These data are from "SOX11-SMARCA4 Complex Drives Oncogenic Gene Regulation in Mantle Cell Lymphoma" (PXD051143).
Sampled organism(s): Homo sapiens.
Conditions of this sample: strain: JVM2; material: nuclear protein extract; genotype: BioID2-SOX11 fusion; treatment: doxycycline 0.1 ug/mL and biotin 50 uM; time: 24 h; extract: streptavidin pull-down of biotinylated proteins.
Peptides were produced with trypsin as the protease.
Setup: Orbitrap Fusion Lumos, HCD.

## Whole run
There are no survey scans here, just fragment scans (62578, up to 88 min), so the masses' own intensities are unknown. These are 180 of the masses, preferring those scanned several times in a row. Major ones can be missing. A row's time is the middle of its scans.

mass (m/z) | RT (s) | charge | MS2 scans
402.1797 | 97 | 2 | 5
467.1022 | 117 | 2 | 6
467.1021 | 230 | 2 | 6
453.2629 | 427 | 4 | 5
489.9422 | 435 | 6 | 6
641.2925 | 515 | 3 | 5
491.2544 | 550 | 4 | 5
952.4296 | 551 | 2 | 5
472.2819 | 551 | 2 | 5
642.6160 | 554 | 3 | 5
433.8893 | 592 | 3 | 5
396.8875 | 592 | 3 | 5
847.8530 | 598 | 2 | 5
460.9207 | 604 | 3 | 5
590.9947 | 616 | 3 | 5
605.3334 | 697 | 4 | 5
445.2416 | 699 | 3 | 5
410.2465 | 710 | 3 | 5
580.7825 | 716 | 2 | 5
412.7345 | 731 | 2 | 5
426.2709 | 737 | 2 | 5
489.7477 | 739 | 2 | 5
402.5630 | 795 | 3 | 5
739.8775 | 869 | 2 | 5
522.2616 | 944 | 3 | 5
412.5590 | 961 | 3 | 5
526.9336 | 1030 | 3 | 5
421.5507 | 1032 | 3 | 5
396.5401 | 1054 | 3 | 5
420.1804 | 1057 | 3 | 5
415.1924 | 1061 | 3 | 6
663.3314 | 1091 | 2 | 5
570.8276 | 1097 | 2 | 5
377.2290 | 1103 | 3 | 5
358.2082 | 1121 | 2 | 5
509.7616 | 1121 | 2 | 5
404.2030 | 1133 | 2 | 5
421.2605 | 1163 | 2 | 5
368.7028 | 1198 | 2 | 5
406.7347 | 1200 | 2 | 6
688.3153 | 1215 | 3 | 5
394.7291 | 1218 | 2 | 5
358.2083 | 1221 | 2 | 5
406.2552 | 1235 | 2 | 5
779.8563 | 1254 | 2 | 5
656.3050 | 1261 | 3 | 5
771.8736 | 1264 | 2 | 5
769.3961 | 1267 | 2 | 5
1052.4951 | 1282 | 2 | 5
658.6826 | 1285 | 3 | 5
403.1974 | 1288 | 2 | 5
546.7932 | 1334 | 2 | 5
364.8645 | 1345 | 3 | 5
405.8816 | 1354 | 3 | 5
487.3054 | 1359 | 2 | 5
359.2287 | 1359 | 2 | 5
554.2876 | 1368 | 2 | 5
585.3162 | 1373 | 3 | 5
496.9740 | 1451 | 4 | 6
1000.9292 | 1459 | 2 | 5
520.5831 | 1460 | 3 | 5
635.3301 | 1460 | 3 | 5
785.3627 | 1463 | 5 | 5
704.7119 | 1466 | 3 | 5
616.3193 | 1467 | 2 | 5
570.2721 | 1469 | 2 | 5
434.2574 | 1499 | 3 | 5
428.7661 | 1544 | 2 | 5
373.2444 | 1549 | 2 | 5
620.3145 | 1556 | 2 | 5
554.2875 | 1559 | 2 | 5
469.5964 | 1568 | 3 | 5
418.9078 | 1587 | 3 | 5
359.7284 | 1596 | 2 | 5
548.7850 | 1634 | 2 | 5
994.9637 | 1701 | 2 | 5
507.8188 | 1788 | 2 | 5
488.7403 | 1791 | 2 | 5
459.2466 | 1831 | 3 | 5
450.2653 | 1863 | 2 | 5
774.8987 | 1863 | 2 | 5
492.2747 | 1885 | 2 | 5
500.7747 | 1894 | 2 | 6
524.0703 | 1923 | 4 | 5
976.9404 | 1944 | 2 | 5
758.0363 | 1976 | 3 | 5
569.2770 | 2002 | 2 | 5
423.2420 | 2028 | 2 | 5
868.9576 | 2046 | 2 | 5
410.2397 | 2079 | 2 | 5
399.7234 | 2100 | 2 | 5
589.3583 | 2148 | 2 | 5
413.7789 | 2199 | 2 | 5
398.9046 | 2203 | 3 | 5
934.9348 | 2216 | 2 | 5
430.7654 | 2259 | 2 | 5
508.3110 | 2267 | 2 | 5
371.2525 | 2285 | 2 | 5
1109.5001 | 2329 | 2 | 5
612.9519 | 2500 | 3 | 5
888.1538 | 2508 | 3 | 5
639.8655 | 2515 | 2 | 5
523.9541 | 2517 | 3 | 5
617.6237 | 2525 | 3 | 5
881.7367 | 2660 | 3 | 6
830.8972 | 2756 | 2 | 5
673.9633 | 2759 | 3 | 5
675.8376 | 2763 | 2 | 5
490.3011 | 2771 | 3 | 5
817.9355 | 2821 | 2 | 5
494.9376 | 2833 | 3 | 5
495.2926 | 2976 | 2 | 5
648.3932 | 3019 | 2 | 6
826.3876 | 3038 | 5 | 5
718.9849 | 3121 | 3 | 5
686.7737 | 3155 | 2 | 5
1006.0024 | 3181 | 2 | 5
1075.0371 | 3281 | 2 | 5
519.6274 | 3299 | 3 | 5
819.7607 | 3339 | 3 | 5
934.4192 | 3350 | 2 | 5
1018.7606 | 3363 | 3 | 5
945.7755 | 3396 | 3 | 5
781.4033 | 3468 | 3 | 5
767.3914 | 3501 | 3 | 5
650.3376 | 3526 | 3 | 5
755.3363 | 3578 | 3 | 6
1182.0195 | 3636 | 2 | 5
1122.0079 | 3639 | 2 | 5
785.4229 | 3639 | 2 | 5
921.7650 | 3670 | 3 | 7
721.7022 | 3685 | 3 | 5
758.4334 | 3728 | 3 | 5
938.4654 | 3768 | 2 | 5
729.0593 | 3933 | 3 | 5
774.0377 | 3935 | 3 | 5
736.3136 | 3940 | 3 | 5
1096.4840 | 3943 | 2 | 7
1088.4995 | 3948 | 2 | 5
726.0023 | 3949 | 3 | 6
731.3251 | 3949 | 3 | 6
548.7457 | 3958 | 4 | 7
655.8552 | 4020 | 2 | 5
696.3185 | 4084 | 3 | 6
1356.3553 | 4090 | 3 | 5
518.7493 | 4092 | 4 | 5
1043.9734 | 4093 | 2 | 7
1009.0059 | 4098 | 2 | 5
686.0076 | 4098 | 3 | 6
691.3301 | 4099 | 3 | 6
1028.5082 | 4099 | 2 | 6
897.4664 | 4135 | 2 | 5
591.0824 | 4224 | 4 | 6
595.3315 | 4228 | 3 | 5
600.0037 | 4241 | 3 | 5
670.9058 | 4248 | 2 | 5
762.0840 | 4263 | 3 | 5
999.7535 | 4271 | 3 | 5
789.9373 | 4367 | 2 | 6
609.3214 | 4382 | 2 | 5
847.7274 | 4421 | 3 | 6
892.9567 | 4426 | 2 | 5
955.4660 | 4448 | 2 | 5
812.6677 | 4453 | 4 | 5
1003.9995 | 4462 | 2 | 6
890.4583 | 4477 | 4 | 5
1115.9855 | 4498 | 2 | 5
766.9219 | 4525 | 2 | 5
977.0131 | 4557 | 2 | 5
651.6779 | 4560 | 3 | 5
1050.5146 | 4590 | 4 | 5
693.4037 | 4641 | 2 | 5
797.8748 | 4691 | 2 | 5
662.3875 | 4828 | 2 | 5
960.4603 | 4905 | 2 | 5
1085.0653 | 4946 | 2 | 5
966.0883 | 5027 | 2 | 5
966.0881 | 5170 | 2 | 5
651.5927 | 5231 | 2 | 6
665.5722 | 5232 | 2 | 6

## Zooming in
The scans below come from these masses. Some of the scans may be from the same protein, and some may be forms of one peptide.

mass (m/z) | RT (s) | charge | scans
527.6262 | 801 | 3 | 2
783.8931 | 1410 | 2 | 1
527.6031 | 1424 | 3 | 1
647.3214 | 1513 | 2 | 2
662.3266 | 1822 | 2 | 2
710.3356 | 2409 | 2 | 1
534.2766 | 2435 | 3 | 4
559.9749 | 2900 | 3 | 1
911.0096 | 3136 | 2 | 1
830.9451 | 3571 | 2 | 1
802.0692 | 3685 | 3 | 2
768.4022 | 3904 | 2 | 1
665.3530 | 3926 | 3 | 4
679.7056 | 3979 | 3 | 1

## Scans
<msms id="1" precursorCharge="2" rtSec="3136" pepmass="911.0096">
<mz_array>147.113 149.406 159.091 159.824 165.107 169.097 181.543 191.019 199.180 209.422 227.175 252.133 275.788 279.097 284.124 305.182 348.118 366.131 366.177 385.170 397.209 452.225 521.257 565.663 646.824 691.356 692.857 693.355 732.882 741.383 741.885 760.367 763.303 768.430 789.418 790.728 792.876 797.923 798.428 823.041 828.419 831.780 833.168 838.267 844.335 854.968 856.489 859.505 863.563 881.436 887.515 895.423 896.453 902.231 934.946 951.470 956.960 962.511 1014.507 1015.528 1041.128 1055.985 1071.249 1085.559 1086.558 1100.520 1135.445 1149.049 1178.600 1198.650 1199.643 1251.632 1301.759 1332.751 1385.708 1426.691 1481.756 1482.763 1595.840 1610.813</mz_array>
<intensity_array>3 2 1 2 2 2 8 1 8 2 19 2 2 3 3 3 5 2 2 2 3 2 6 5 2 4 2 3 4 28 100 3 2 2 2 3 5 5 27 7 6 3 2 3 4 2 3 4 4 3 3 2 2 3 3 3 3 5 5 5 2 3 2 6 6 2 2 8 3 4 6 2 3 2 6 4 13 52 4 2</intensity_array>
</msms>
Peaks accounted for:
y1 147.113
a2 199.180
b2 227.175
internal PGE 284.124
y3 305.182
internal LPGE 397.209
y5 521.257
y7 691.356
y13++ 692.857
y13++ iso1 693.355
y14++ 741.383
y15-NH3++ 789.418
y15++ 797.923
y8 828.419
y10 1085.559
y10 iso1 1086.558
y11 1198.650
y11 iso1 1199.643
y14 1481.756
Best hit: LLLPGELAK[+58.0055]HAVSEGTK, 75%; or another sequence or form, 25%
From: Histone H2B type 1-D (H2BC5, P58876) (or a close relative), if the peptide is right

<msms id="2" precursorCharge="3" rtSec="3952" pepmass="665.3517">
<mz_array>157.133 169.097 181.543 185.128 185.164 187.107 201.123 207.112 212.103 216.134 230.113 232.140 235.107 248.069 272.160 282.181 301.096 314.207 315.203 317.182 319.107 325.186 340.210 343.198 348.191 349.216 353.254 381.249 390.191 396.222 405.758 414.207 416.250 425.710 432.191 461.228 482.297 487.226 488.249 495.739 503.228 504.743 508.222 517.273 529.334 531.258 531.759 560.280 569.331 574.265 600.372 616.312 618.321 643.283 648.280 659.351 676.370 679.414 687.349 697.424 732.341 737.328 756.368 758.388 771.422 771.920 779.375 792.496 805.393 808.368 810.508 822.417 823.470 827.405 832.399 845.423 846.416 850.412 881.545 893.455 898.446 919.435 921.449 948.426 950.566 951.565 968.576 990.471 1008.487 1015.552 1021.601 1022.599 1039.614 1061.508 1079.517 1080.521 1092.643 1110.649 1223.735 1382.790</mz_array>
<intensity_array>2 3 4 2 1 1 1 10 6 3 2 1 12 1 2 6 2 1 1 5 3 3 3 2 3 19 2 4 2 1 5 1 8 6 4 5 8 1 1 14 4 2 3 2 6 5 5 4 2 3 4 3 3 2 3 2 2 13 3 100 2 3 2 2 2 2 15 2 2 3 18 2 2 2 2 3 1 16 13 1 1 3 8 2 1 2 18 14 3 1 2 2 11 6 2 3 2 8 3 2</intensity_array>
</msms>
Peaks accounted for: nothing assigned
Best hit: unassigned

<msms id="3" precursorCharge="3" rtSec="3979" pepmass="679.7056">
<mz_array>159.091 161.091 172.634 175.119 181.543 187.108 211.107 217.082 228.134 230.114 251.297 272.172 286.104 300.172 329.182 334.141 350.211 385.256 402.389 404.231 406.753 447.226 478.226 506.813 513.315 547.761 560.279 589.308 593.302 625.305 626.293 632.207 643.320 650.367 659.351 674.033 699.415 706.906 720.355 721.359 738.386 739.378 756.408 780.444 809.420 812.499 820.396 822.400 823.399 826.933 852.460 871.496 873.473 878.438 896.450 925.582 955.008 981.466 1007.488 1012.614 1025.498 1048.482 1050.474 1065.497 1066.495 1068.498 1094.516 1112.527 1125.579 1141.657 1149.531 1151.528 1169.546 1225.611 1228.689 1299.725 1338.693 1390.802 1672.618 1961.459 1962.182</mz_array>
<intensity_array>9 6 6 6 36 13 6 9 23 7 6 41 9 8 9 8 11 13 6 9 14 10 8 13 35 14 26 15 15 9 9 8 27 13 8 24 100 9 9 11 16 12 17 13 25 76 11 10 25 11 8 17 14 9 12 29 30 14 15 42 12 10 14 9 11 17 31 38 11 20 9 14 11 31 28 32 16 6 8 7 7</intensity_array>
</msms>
Peaks accounted for:
y1 175.119
internal SE 217.082
y2 272.172
internal DAF 334.141
y5++ 350.211
y3 385.256
y6++ 406.753
internal DAFL 447.226
b4 478.226
y8++ 506.813
y4 513.315
b10-H2O++ 547.761
y11++ 650.367
parent-NH3+++ 674.033
y5 699.415
y12++ 706.906
b6-NH3 721.359
b6 738.386
y13++ 780.444
b7 809.420
y6 812.499
b14++ 826.933
y15++ 873.473
b8-H2O 878.438
b8 896.450
y7 925.582
y16++ 955.008
b9-H2O 1007.488
y8 1012.614
b9 1025.498
b10-H2O 1094.516
b10 1112.527
y9 1141.657
b11 1225.611
y10 1228.689
y11 1299.725
b12 1338.693
Best hit: KYDAFLASESLIK[+58.0055]QIPR, 75%; or another sequence or form, 25%
From: Large ribosomal subunit protein uL1 (RPL10A, P62906), if the peptide is right

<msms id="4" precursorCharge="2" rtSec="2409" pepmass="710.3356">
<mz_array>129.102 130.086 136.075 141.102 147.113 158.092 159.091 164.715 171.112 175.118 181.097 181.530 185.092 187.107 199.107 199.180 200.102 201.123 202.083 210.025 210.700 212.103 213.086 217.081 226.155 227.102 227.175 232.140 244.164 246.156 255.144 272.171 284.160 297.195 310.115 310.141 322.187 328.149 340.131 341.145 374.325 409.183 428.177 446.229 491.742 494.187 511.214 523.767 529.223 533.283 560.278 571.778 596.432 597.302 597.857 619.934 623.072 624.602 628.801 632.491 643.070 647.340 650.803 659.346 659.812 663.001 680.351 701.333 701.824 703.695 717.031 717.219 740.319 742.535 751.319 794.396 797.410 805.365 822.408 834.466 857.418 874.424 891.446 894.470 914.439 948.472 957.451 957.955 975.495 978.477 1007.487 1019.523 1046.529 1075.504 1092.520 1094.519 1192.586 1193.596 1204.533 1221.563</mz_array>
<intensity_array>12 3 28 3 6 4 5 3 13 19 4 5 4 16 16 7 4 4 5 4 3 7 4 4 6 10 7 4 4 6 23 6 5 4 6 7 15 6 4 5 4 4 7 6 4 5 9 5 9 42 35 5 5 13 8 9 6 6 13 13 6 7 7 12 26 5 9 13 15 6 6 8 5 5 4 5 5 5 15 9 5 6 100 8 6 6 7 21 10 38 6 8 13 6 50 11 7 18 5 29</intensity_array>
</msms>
Peaks accounted for:
y1-NH3 158.092
a2 171.112
y1 175.118
b2-H2O 181.097
internal SP 185.092
b2 199.107
internal NS 202.083
internal PN 212.103
internal PE 227.102
b3-H2O 310.141
y2 322.187
b3 328.149
internal PEN 341.145
internal PENS 428.177
y7++ 446.229
b5-H2O 511.214
b5 529.223
y4 533.283
y11-H2O++ 650.803
y11++ 659.812
y5 680.351
parent-H2O++ 701.333
parent-NH3++ 701.824
b7 740.319
y6 794.396
y7-NH3 874.424
y7 891.446
y8 978.477
y9 1092.520
y10-NH3 1204.533
y10 1221.563
Best hit: TPENSPNFPNFR, 99%
From: Bromodomain adjacent to zinc finger domain protein 1A (BAZ1A, Q9NRL2)

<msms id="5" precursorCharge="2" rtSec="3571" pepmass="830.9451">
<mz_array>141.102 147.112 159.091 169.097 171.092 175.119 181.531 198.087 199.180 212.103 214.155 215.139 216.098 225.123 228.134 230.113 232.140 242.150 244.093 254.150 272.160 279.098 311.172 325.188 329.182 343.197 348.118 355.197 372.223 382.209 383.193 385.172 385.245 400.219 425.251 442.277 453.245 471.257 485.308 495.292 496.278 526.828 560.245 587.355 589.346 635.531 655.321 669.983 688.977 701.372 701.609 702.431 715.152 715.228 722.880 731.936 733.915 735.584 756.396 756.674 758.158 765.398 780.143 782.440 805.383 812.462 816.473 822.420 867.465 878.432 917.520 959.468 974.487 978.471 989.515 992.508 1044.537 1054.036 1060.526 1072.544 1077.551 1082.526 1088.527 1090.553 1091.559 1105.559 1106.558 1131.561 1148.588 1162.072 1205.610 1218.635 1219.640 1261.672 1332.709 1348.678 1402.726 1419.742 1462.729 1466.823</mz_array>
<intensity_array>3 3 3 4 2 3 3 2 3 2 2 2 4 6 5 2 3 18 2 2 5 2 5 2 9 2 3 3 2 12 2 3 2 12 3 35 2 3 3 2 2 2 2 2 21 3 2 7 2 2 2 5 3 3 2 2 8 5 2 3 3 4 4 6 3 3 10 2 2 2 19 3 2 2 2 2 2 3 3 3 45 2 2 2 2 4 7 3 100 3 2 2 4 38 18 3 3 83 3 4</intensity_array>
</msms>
Peaks accounted for:
y1 175.119
internal QS-H2O 198.087
a2 214.155
internal QS 216.098
b2-NH3 225.123
internal NI 228.134
y2 232.140
b2 242.150
internal SAI-H2O 254.150
internal SAI 272.160
b3-H2O 311.172
b3 329.182
internal SAIA 343.197
a4 372.223
b4-H2O 382.209
b4-NH3 383.193
b4 400.219
y4-NH3 425.251
y4 442.277
b5-H2O 495.292
b5-NH3 496.278
y5 589.346
y13-H2O++ 701.372
y6 702.431
y14-H2O++ 765.398
y7 816.473
y8 917.520
b9 959.468
y9-NH3 1060.526
b10 1072.544
y9 1077.551
y10-NH3 1131.561
y10 1148.588
y11 1261.672
y12 1332.709
y13-NH3 1402.726
y13 1419.742
Best hit: IQSAIAC[+57.0215]TNIFPLGR, 99%
From: Bromodomain adjacent to zinc finger domain protein 1A (BAZ1A, Q9NRL2)

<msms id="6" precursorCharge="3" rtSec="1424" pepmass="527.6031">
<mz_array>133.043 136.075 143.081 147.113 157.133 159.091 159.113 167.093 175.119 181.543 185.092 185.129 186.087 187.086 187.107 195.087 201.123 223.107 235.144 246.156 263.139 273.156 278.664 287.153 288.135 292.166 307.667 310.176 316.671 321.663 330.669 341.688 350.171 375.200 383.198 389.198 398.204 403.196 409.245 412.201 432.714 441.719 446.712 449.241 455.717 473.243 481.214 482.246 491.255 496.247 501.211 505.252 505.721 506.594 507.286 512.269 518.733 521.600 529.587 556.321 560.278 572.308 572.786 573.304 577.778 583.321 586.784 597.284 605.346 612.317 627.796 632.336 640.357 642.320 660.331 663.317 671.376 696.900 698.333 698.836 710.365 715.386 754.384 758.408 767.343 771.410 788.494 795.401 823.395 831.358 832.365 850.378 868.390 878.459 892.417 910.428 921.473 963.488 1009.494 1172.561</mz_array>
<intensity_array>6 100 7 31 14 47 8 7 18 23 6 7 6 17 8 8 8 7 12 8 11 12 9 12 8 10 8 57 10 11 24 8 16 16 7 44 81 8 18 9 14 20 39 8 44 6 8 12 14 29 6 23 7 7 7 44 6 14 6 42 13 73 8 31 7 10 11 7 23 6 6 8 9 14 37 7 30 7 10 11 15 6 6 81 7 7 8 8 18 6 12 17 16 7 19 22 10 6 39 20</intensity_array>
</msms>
Peaks accounted for:
immonium Y 136.075
y1 147.113
internal SV-CO 159.113
internal SV 187.107
internal VY-CO 235.144
internal VY 263.139
b4++ 287.153
y2-H2O 292.166
y2 310.176
b5-H2O++ 321.663
b5++ 330.669
internal YSV 350.171
b6-H2O++ 403.196
y3 409.245
b6++ 412.201
b7-H2O++ 446.712
internal SVYV 449.241
b7++ 455.717
b8-H2O++ 496.247
b8++ 505.252
parent-H2O+++ 521.600
y4 572.308
b4 573.304
b9-H2O++ 577.778
b9++ 586.784
a5 632.336
b5-H2O 642.320
b5 660.331
y5 671.376
y6 758.408
a6 795.401
b6 823.395
b7-H2O 892.417
b7 910.428
y7 921.473
b8 1009.494
b9 1172.561
Best hit: SRK[+72.0211]ESYSVYVYK, 70%; or another sequence or form, 30%
From: Histone H2B type 1-D (H2BC5, P58876) (or a close relative), if the peptide is right

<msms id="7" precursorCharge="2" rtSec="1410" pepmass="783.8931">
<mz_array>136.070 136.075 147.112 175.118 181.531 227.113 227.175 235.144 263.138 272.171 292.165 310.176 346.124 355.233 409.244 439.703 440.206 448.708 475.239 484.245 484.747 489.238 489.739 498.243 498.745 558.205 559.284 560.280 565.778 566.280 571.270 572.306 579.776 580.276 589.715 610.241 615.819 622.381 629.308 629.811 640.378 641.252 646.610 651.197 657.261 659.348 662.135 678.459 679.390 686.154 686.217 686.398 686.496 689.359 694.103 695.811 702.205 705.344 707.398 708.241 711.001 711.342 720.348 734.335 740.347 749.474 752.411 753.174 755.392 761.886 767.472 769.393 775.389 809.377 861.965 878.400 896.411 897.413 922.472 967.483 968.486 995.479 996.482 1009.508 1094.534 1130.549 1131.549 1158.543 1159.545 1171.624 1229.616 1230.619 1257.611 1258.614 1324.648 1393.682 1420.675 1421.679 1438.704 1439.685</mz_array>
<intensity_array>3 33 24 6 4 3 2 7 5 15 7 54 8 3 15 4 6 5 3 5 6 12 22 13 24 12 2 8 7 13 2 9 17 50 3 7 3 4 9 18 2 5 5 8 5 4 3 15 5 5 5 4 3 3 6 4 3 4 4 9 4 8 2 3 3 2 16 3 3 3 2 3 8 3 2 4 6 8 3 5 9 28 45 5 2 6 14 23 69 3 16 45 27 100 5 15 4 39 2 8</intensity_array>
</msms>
Peaks accounted for:
immonium Y 136.075
y1 147.112
b2-NH3 227.113
y2-H2O 292.165
y2 310.176
y3 409.244
b7-H2O++ 439.703
b7++ 448.708
b8-H2O++ 489.238
b8++ 498.243
b4 559.284
y4 572.306
b9++ 579.776
b10++ 629.308
b6 809.377
b7-H2O 878.400
b7 896.411
a8 967.483
b8 995.479
a9 1130.549
b9 1158.543
a10 1229.616
b10 1257.611
b11 1420.675
Best hit: SRK[+58.0055]ESYSVYVYK, 70%; or another sequence or form, 30%
From: Histone H2B type 1-D (H2BC5, P58876) (or a close relative), if the peptide is right

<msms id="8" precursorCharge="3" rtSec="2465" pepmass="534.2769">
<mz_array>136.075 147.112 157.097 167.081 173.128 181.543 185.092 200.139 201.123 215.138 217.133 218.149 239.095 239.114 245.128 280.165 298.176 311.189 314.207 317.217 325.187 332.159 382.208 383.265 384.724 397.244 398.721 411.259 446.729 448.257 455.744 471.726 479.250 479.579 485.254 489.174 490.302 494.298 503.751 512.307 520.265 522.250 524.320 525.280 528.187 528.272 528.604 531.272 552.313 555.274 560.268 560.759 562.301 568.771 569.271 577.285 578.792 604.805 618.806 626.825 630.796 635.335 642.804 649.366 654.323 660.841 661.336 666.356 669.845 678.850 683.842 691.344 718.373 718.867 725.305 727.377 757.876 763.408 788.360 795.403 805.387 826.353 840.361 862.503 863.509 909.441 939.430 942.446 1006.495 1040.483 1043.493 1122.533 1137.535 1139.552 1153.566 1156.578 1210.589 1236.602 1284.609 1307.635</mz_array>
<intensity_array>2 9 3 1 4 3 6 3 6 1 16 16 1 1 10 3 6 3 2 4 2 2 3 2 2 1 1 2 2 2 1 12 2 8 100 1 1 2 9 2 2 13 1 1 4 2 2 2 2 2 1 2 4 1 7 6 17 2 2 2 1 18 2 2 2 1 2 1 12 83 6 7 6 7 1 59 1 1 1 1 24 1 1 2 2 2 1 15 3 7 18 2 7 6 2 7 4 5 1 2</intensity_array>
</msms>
Peaks accounted for:
y1 147.112
internal PS-CO 157.097
internal PS-H2O 167.081
internal PS 185.092
y2-H2O 200.139
y2-NH3 201.123
internal LT 215.138
a2 217.133
y2 218.149
internal TH 239.114
b2 245.128
internal PSL-H2O 280.165
internal PSL 298.176
internal SLL 314.207
y3 317.217
b3 332.159
b7++ 398.721
internal PSLL 411.259
y4 448.257
b8++ 455.744
y8++ 471.726
y13+++ 485.254
internal NENM 489.174
internal PSLLT 512.307
b9++ 520.265
y9++ 522.250
parent-H2O+++ 528.272
parent-NH3+++ 528.604
y5 562.301
b10-NH3++ 568.771
b10++ 577.285
y10++ 578.792
y11-NH3++ 626.825
y11++ 635.335
b11++ 642.804
internal PSLLTH 649.366
y12-H2O++ 669.845
y12++ 678.850
y6 691.344
y13-H2O++ 718.373
y13++ 727.377
y7-NH3 788.360
y7 805.387
y8 942.446
y9 1043.493
y10-NH3 1139.552
b10 1153.566
y10 1156.578
b11 1284.609
Best hit: FPSLLTHNENMVAK, 99%
From: Large ribosomal subunit protein uL1 (RPL10A, P62906)

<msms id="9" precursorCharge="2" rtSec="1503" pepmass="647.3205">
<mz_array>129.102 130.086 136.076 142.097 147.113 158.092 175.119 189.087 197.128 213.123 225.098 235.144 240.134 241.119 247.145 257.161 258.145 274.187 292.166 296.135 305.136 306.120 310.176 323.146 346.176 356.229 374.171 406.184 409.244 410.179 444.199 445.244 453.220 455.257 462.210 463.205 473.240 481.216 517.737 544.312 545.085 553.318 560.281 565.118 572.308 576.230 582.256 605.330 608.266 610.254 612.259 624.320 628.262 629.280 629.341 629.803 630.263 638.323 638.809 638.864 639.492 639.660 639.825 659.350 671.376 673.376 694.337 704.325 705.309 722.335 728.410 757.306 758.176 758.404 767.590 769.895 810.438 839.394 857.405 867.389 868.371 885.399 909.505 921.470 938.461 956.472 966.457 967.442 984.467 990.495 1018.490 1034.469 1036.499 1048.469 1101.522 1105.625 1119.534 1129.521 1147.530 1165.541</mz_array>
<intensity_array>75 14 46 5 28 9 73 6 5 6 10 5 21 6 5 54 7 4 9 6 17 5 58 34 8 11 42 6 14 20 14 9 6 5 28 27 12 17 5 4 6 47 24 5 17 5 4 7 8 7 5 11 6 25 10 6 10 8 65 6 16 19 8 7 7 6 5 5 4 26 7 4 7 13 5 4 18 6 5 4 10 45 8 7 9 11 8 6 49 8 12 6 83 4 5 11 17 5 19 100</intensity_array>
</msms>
Peaks accounted for:
y1-H2O 129.102
y1-NH3 130.086
immonium Y 136.076
y1 147.113
b2-H2O 240.134
b2-NH3 241.119
b2 258.145
y2-H2O 292.166
y2 310.176
y3 409.244
y4 572.308
parent-NH3++ 638.809
y5 671.376
a6 694.337
b6-H2O 704.325
b6-NH3 705.309
b6 722.335
y6 758.404
a7 857.405
b7-H2O 867.389
b7-NH3 868.371
b7 885.399
y7 921.470
a8 956.472
b8-H2O 966.457
b8-NH3 967.442
b8 984.467
y8-H2O 1018.490
y8 1036.499
a9 1119.534
b9-H2O 1129.521
b9 1147.530
y9 1165.541
Best hit: KES[+27.9949]YSVYVYK, 90%
From: Histone H2B type 1-D (H2BC5, P58876) (or a close relative)

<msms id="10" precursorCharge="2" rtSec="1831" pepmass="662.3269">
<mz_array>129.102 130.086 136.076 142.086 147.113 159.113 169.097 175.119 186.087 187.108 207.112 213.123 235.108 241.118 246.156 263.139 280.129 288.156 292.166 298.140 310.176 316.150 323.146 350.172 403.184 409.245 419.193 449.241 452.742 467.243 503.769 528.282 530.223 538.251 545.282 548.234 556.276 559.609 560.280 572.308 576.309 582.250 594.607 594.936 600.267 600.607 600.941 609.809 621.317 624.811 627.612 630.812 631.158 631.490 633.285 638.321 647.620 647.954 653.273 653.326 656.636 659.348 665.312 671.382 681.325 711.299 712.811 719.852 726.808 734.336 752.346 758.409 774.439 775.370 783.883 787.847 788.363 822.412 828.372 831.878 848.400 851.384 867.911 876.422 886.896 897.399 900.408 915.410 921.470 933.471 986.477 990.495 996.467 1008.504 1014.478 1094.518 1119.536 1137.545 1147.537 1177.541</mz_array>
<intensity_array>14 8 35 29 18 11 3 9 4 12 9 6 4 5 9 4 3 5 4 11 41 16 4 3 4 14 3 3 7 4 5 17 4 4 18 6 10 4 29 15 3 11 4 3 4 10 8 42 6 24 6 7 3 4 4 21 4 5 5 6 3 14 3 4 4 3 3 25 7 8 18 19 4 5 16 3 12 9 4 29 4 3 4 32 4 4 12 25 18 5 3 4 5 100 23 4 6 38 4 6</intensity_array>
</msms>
Against scan 9, the neutral mass is about 30.01 Da heavier. Shared peaks include scan 9's y1, y2, y3, y4, y5, y6 and y7. Moved by the same mass: scan 9's b6 to 752.346, b7 to 915.410, b8 to 1014.478, b9 to 1177.541.
Peaks accounted for:
y1-H2O 129.102
y1-NH3 130.086
immonium Y 136.076
y1 147.113
a1 159.113
internal SV-H2O 169.097
internal SV 187.108
internal VY 263.139
a2 288.156
y2-H2O 292.166
b2-H2O 298.140
y2 310.176
b2 316.150
internal YSV 350.172
b3 403.184
y3 409.245
internal SVYV 449.241
b4-H2O 548.234
y4 572.308
b5 653.273
parent-H2O++ 653.326
y5 671.382
b6-H2O 734.336
b6 752.346
y6 758.409
b7-H2O 897.399
b7 915.410
y7 921.470
a8 986.477
y8-H2O 990.495
b8-H2O 996.467
y8 1008.504
b8 1014.478
y9-H2O 1119.536
y9 1137.545
b9 1177.541
Best hit: K[+58.0055]ESYSVYVYK, 75%; or another sequence or form, 25%
From: Histone H2B type 1-D (H2BC5, P58876) (or a close relative), if the peptide is right

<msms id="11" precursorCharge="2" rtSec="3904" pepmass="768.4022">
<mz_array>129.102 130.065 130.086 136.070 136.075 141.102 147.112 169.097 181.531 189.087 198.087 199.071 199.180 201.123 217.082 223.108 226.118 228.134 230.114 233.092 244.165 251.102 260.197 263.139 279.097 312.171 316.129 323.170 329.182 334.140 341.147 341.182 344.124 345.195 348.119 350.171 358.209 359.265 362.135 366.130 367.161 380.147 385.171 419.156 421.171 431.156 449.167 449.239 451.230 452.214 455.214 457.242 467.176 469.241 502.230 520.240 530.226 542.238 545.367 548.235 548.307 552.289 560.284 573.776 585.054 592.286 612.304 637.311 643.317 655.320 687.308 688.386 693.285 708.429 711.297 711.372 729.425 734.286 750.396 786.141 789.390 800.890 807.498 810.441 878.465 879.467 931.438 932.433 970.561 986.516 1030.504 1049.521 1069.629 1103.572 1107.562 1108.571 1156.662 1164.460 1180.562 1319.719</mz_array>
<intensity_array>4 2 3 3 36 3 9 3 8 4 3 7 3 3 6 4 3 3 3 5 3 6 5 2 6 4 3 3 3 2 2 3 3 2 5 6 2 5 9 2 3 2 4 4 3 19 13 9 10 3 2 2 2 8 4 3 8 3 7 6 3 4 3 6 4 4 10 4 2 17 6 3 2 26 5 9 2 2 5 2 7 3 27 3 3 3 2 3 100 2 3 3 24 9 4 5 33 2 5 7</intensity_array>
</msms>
Peaks accounted for:
y1-H2O 129.102
y1-NH3 130.086
immonium Y 136.075
y1 147.112
a2 189.087
b2-H2O 199.071
b2 217.082
internal SY-CO 223.108
internal SY-H2O 233.092
internal SY 251.102
y2 260.197
internal VY 263.139
internal YK[+58.0055] 350.171
y3 359.265
b3-H2O 362.135
b3 380.147
b4-H2O 449.167
internal VYK[+58.0055] 449.239
b4 467.176
y4 545.367
b5-H2O 548.235
internal VYK[+58.0055]V 548.307
internal YVYK[+58.0055] 612.304
y5 708.429
b6-H2O 711.297
y6 807.498
y7 970.561
y8 1069.629
y9 1156.662
y10 1319.719
Best hit: ESYSVYVYK[+58.0055]VLK, 75%; or another sequence or form, 25%
From: Histone H2B type 1-D (H2BC5, P58876) (or a close relative), if the peptide is right

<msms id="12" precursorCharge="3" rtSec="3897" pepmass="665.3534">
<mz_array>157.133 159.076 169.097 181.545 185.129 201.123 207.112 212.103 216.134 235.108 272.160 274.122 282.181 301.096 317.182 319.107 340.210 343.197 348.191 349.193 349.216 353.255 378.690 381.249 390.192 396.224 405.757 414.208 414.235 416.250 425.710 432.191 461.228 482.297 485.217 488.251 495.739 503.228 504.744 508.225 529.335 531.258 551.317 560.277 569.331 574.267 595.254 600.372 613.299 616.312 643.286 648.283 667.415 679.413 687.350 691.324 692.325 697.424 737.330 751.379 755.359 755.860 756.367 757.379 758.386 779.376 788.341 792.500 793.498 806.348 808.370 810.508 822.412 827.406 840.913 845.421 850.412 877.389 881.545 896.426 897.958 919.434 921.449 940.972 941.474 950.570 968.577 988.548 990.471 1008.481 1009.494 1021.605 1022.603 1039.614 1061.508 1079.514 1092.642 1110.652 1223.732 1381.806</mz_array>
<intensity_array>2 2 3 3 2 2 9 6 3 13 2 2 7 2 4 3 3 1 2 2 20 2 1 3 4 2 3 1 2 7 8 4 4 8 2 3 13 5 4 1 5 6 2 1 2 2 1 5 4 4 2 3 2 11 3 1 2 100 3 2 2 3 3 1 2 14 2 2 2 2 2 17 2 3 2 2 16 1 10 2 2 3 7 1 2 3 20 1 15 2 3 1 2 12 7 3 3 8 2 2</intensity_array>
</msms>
Peaks accounted for: nothing assigned
Best hit: unidentified

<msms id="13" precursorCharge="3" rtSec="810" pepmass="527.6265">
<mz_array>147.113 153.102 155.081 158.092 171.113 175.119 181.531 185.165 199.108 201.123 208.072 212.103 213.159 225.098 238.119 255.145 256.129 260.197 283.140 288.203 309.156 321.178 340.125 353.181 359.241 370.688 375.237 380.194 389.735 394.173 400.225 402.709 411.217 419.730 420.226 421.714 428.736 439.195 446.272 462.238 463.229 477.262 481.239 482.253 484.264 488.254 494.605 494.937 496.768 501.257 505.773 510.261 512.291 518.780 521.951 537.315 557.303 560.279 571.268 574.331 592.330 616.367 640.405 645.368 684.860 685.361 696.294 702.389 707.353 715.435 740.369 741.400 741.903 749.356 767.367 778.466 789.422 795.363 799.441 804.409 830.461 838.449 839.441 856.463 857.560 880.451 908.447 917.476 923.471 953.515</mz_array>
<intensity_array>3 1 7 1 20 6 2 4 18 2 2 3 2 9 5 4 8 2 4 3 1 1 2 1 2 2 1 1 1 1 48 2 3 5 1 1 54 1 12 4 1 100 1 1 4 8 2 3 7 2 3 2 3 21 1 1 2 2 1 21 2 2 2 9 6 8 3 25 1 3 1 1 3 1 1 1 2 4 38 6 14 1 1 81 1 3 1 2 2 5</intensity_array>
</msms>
Peaks accounted for:
y1 147.113
a2 185.165
b2 213.159
y3 321.178
y8++ 402.709
y9-H2O++ 462.238
y13+++ 494.605
y13+++ iso1 494.937
parent-NH3+++ 521.951
y6 592.330
b5 640.405
y12++ 684.860
y12++ iso1 685.361
y7 707.353
y13++ 741.400
y8 804.409
Best hit: VLK[+72.0211]QVHPDTGISSK, 40%; or another sequence or form, 60%
From: Histone H2B type 1-D (H2BC5, P58876) (or a close relative), if the peptide is right

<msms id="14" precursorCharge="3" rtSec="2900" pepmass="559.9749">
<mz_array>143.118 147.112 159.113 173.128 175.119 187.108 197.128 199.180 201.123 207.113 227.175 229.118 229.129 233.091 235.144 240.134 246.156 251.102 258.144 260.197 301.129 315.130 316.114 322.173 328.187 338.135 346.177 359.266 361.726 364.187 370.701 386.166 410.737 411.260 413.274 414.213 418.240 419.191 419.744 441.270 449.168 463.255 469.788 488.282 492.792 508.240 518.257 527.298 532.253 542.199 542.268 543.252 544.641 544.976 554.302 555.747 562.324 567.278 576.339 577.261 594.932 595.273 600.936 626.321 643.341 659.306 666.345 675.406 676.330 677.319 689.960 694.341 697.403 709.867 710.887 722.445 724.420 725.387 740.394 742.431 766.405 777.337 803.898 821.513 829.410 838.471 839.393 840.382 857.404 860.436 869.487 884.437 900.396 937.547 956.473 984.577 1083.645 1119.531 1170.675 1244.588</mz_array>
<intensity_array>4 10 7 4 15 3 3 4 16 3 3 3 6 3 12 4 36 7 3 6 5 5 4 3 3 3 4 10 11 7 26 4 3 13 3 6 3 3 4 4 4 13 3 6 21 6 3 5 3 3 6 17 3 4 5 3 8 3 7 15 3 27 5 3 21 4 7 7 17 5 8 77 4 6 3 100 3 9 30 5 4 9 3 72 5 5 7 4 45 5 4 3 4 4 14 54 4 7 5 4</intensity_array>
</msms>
Peaks accounted for:
y1 147.112
internal SV-CO 159.113
internal SV 187.108
internal SY-H2O 233.091
b2-H2O 240.134
internal SY 251.102
b2 258.144
y2 260.197
internal SYS 338.135
y3 359.266
y5++ 361.726
internal YK[+72.0211] 364.187
y6++ 411.260
internal K[+72.0211]VL 413.274
internal VYK[+72.0211] 463.255
y7++ 492.792
b4 508.240
parent-NH3+++ 554.302
internal VYK[+72.0211]V 562.324
a5 567.278
internal YK[+72.0211]VL 576.339
b5-H2O 577.261
b5 595.273
internal YVYK[+72.0211] 626.321
a6 666.345
b6-H2O 676.330
b6-NH3 677.319
b6 694.341
b11++ 709.867
y11++ 710.887
y5 722.445
b12++ 766.405
y6 821.513
a7 829.410
b7-H2O 839.393
b7-NH3 840.382
b7 857.404
b8 956.473
y7 984.577
y8 1083.645
b9 1119.531
y9 1170.675
Best hit: KESYSVYVYK[+72.0211]VLK, 75%; or another sequence or form, 25%
From: Histone H2B type 1-D (H2BC5, P58876) (or a close relative), if the peptide is right

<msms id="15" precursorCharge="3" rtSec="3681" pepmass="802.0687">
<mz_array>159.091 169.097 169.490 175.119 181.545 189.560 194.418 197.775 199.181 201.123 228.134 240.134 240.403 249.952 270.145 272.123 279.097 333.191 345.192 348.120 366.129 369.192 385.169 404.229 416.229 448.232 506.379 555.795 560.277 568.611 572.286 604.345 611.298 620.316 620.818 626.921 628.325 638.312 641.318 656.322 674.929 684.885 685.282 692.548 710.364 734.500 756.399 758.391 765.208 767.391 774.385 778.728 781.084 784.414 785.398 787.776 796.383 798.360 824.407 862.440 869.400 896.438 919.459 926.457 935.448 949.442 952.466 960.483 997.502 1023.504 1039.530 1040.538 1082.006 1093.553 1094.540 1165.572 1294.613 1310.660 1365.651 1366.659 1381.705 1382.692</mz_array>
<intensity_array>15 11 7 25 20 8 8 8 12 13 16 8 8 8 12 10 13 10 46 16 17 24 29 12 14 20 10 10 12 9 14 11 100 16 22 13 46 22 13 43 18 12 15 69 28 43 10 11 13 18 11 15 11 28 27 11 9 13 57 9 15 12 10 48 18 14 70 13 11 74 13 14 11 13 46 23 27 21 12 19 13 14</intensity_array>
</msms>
Peaks accounted for:
y1 175.119
internal NI 228.134
internal AEA 272.123
y3 448.232
b11++ 555.795
y4 611.298
b12++ 620.316
b12++ iso1 620.818
a6 628.325
b6-H2O 638.312
b6 656.322
y5 710.364
parent-NH3+++ 796.383
y6 824.407
b9 926.457
y7-NH3 935.448
y7 952.466
y8 1023.504
b10 1039.530
b10 iso1 1040.538
y20++ 1082.006
b11-NH3 1093.553
y9 1094.540
y10 1165.572
y11 1294.613
b13 1310.660
y12 1365.651
y12 iso1 1366.659
b14 1381.705
Best hit: LKPDDSGVNIAEAAAQNVYC[+57.0215]LR, 99%
From: DNA topoisomerase 2-binding protein 1 (TOPBP1, Q92547)

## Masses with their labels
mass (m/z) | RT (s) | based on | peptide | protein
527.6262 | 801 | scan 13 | VLK[+72.0211]QVHPDTGISSK (only a guess) | H2BC5 (or a close relative), if the peptide is right
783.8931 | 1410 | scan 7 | SRK[+58.0055]ESYSVYVYK (uncertain) | H2BC5 (or a close relative), if the peptide is right
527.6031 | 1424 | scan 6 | SRK[+72.0211]ESYSVYVYK (uncertain) | H2BC5 (or a close relative), if the peptide is right
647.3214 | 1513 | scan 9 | KES[+27.9949]YSVYVYK | H2BC5 (or a close relative)
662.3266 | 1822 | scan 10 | K[+58.0055]ESYSVYVYK (uncertain) | H2BC5 (or a close relative), if the peptide is right
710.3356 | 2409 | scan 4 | TPENSPNFPNFR | BAZ1A
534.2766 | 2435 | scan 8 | FPSLLTHNENMVAK | RPL10A
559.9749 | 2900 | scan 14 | KESYSVYVYK[+72.0211]VLK (uncertain) | H2BC5 (or a close relative), if the peptide is right
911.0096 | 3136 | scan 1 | LLLPGELAK[+58.0055]HAVSEGTK (uncertain) | H2BC5 (or a close relative), if the peptide is right
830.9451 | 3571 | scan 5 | IQSAIAC[+57.0215]TNIFPLGR | BAZ1A
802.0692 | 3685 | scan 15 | LKPDDSGVNIAEAAAQNVYC[+57.0215]LR | TOPBP1
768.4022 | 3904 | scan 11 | ESYSVYVYK[+58.0055]VLK (uncertain) | H2BC5 (or a close relative), if the peptide is right
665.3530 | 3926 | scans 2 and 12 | not assigned | -
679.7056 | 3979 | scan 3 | KYDAFLASESLIK[+58.0055]QIPR (uncertain) | RPL10A, if the peptide is right

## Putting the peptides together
- Scans 4 and 5: 2 peptides of Bromodomain adjacent to zinc finger domain protein 1A (BAZ1A, Q9NRL2). These scans cover residues 793-807 and 1367-1378 of its 1556 residues.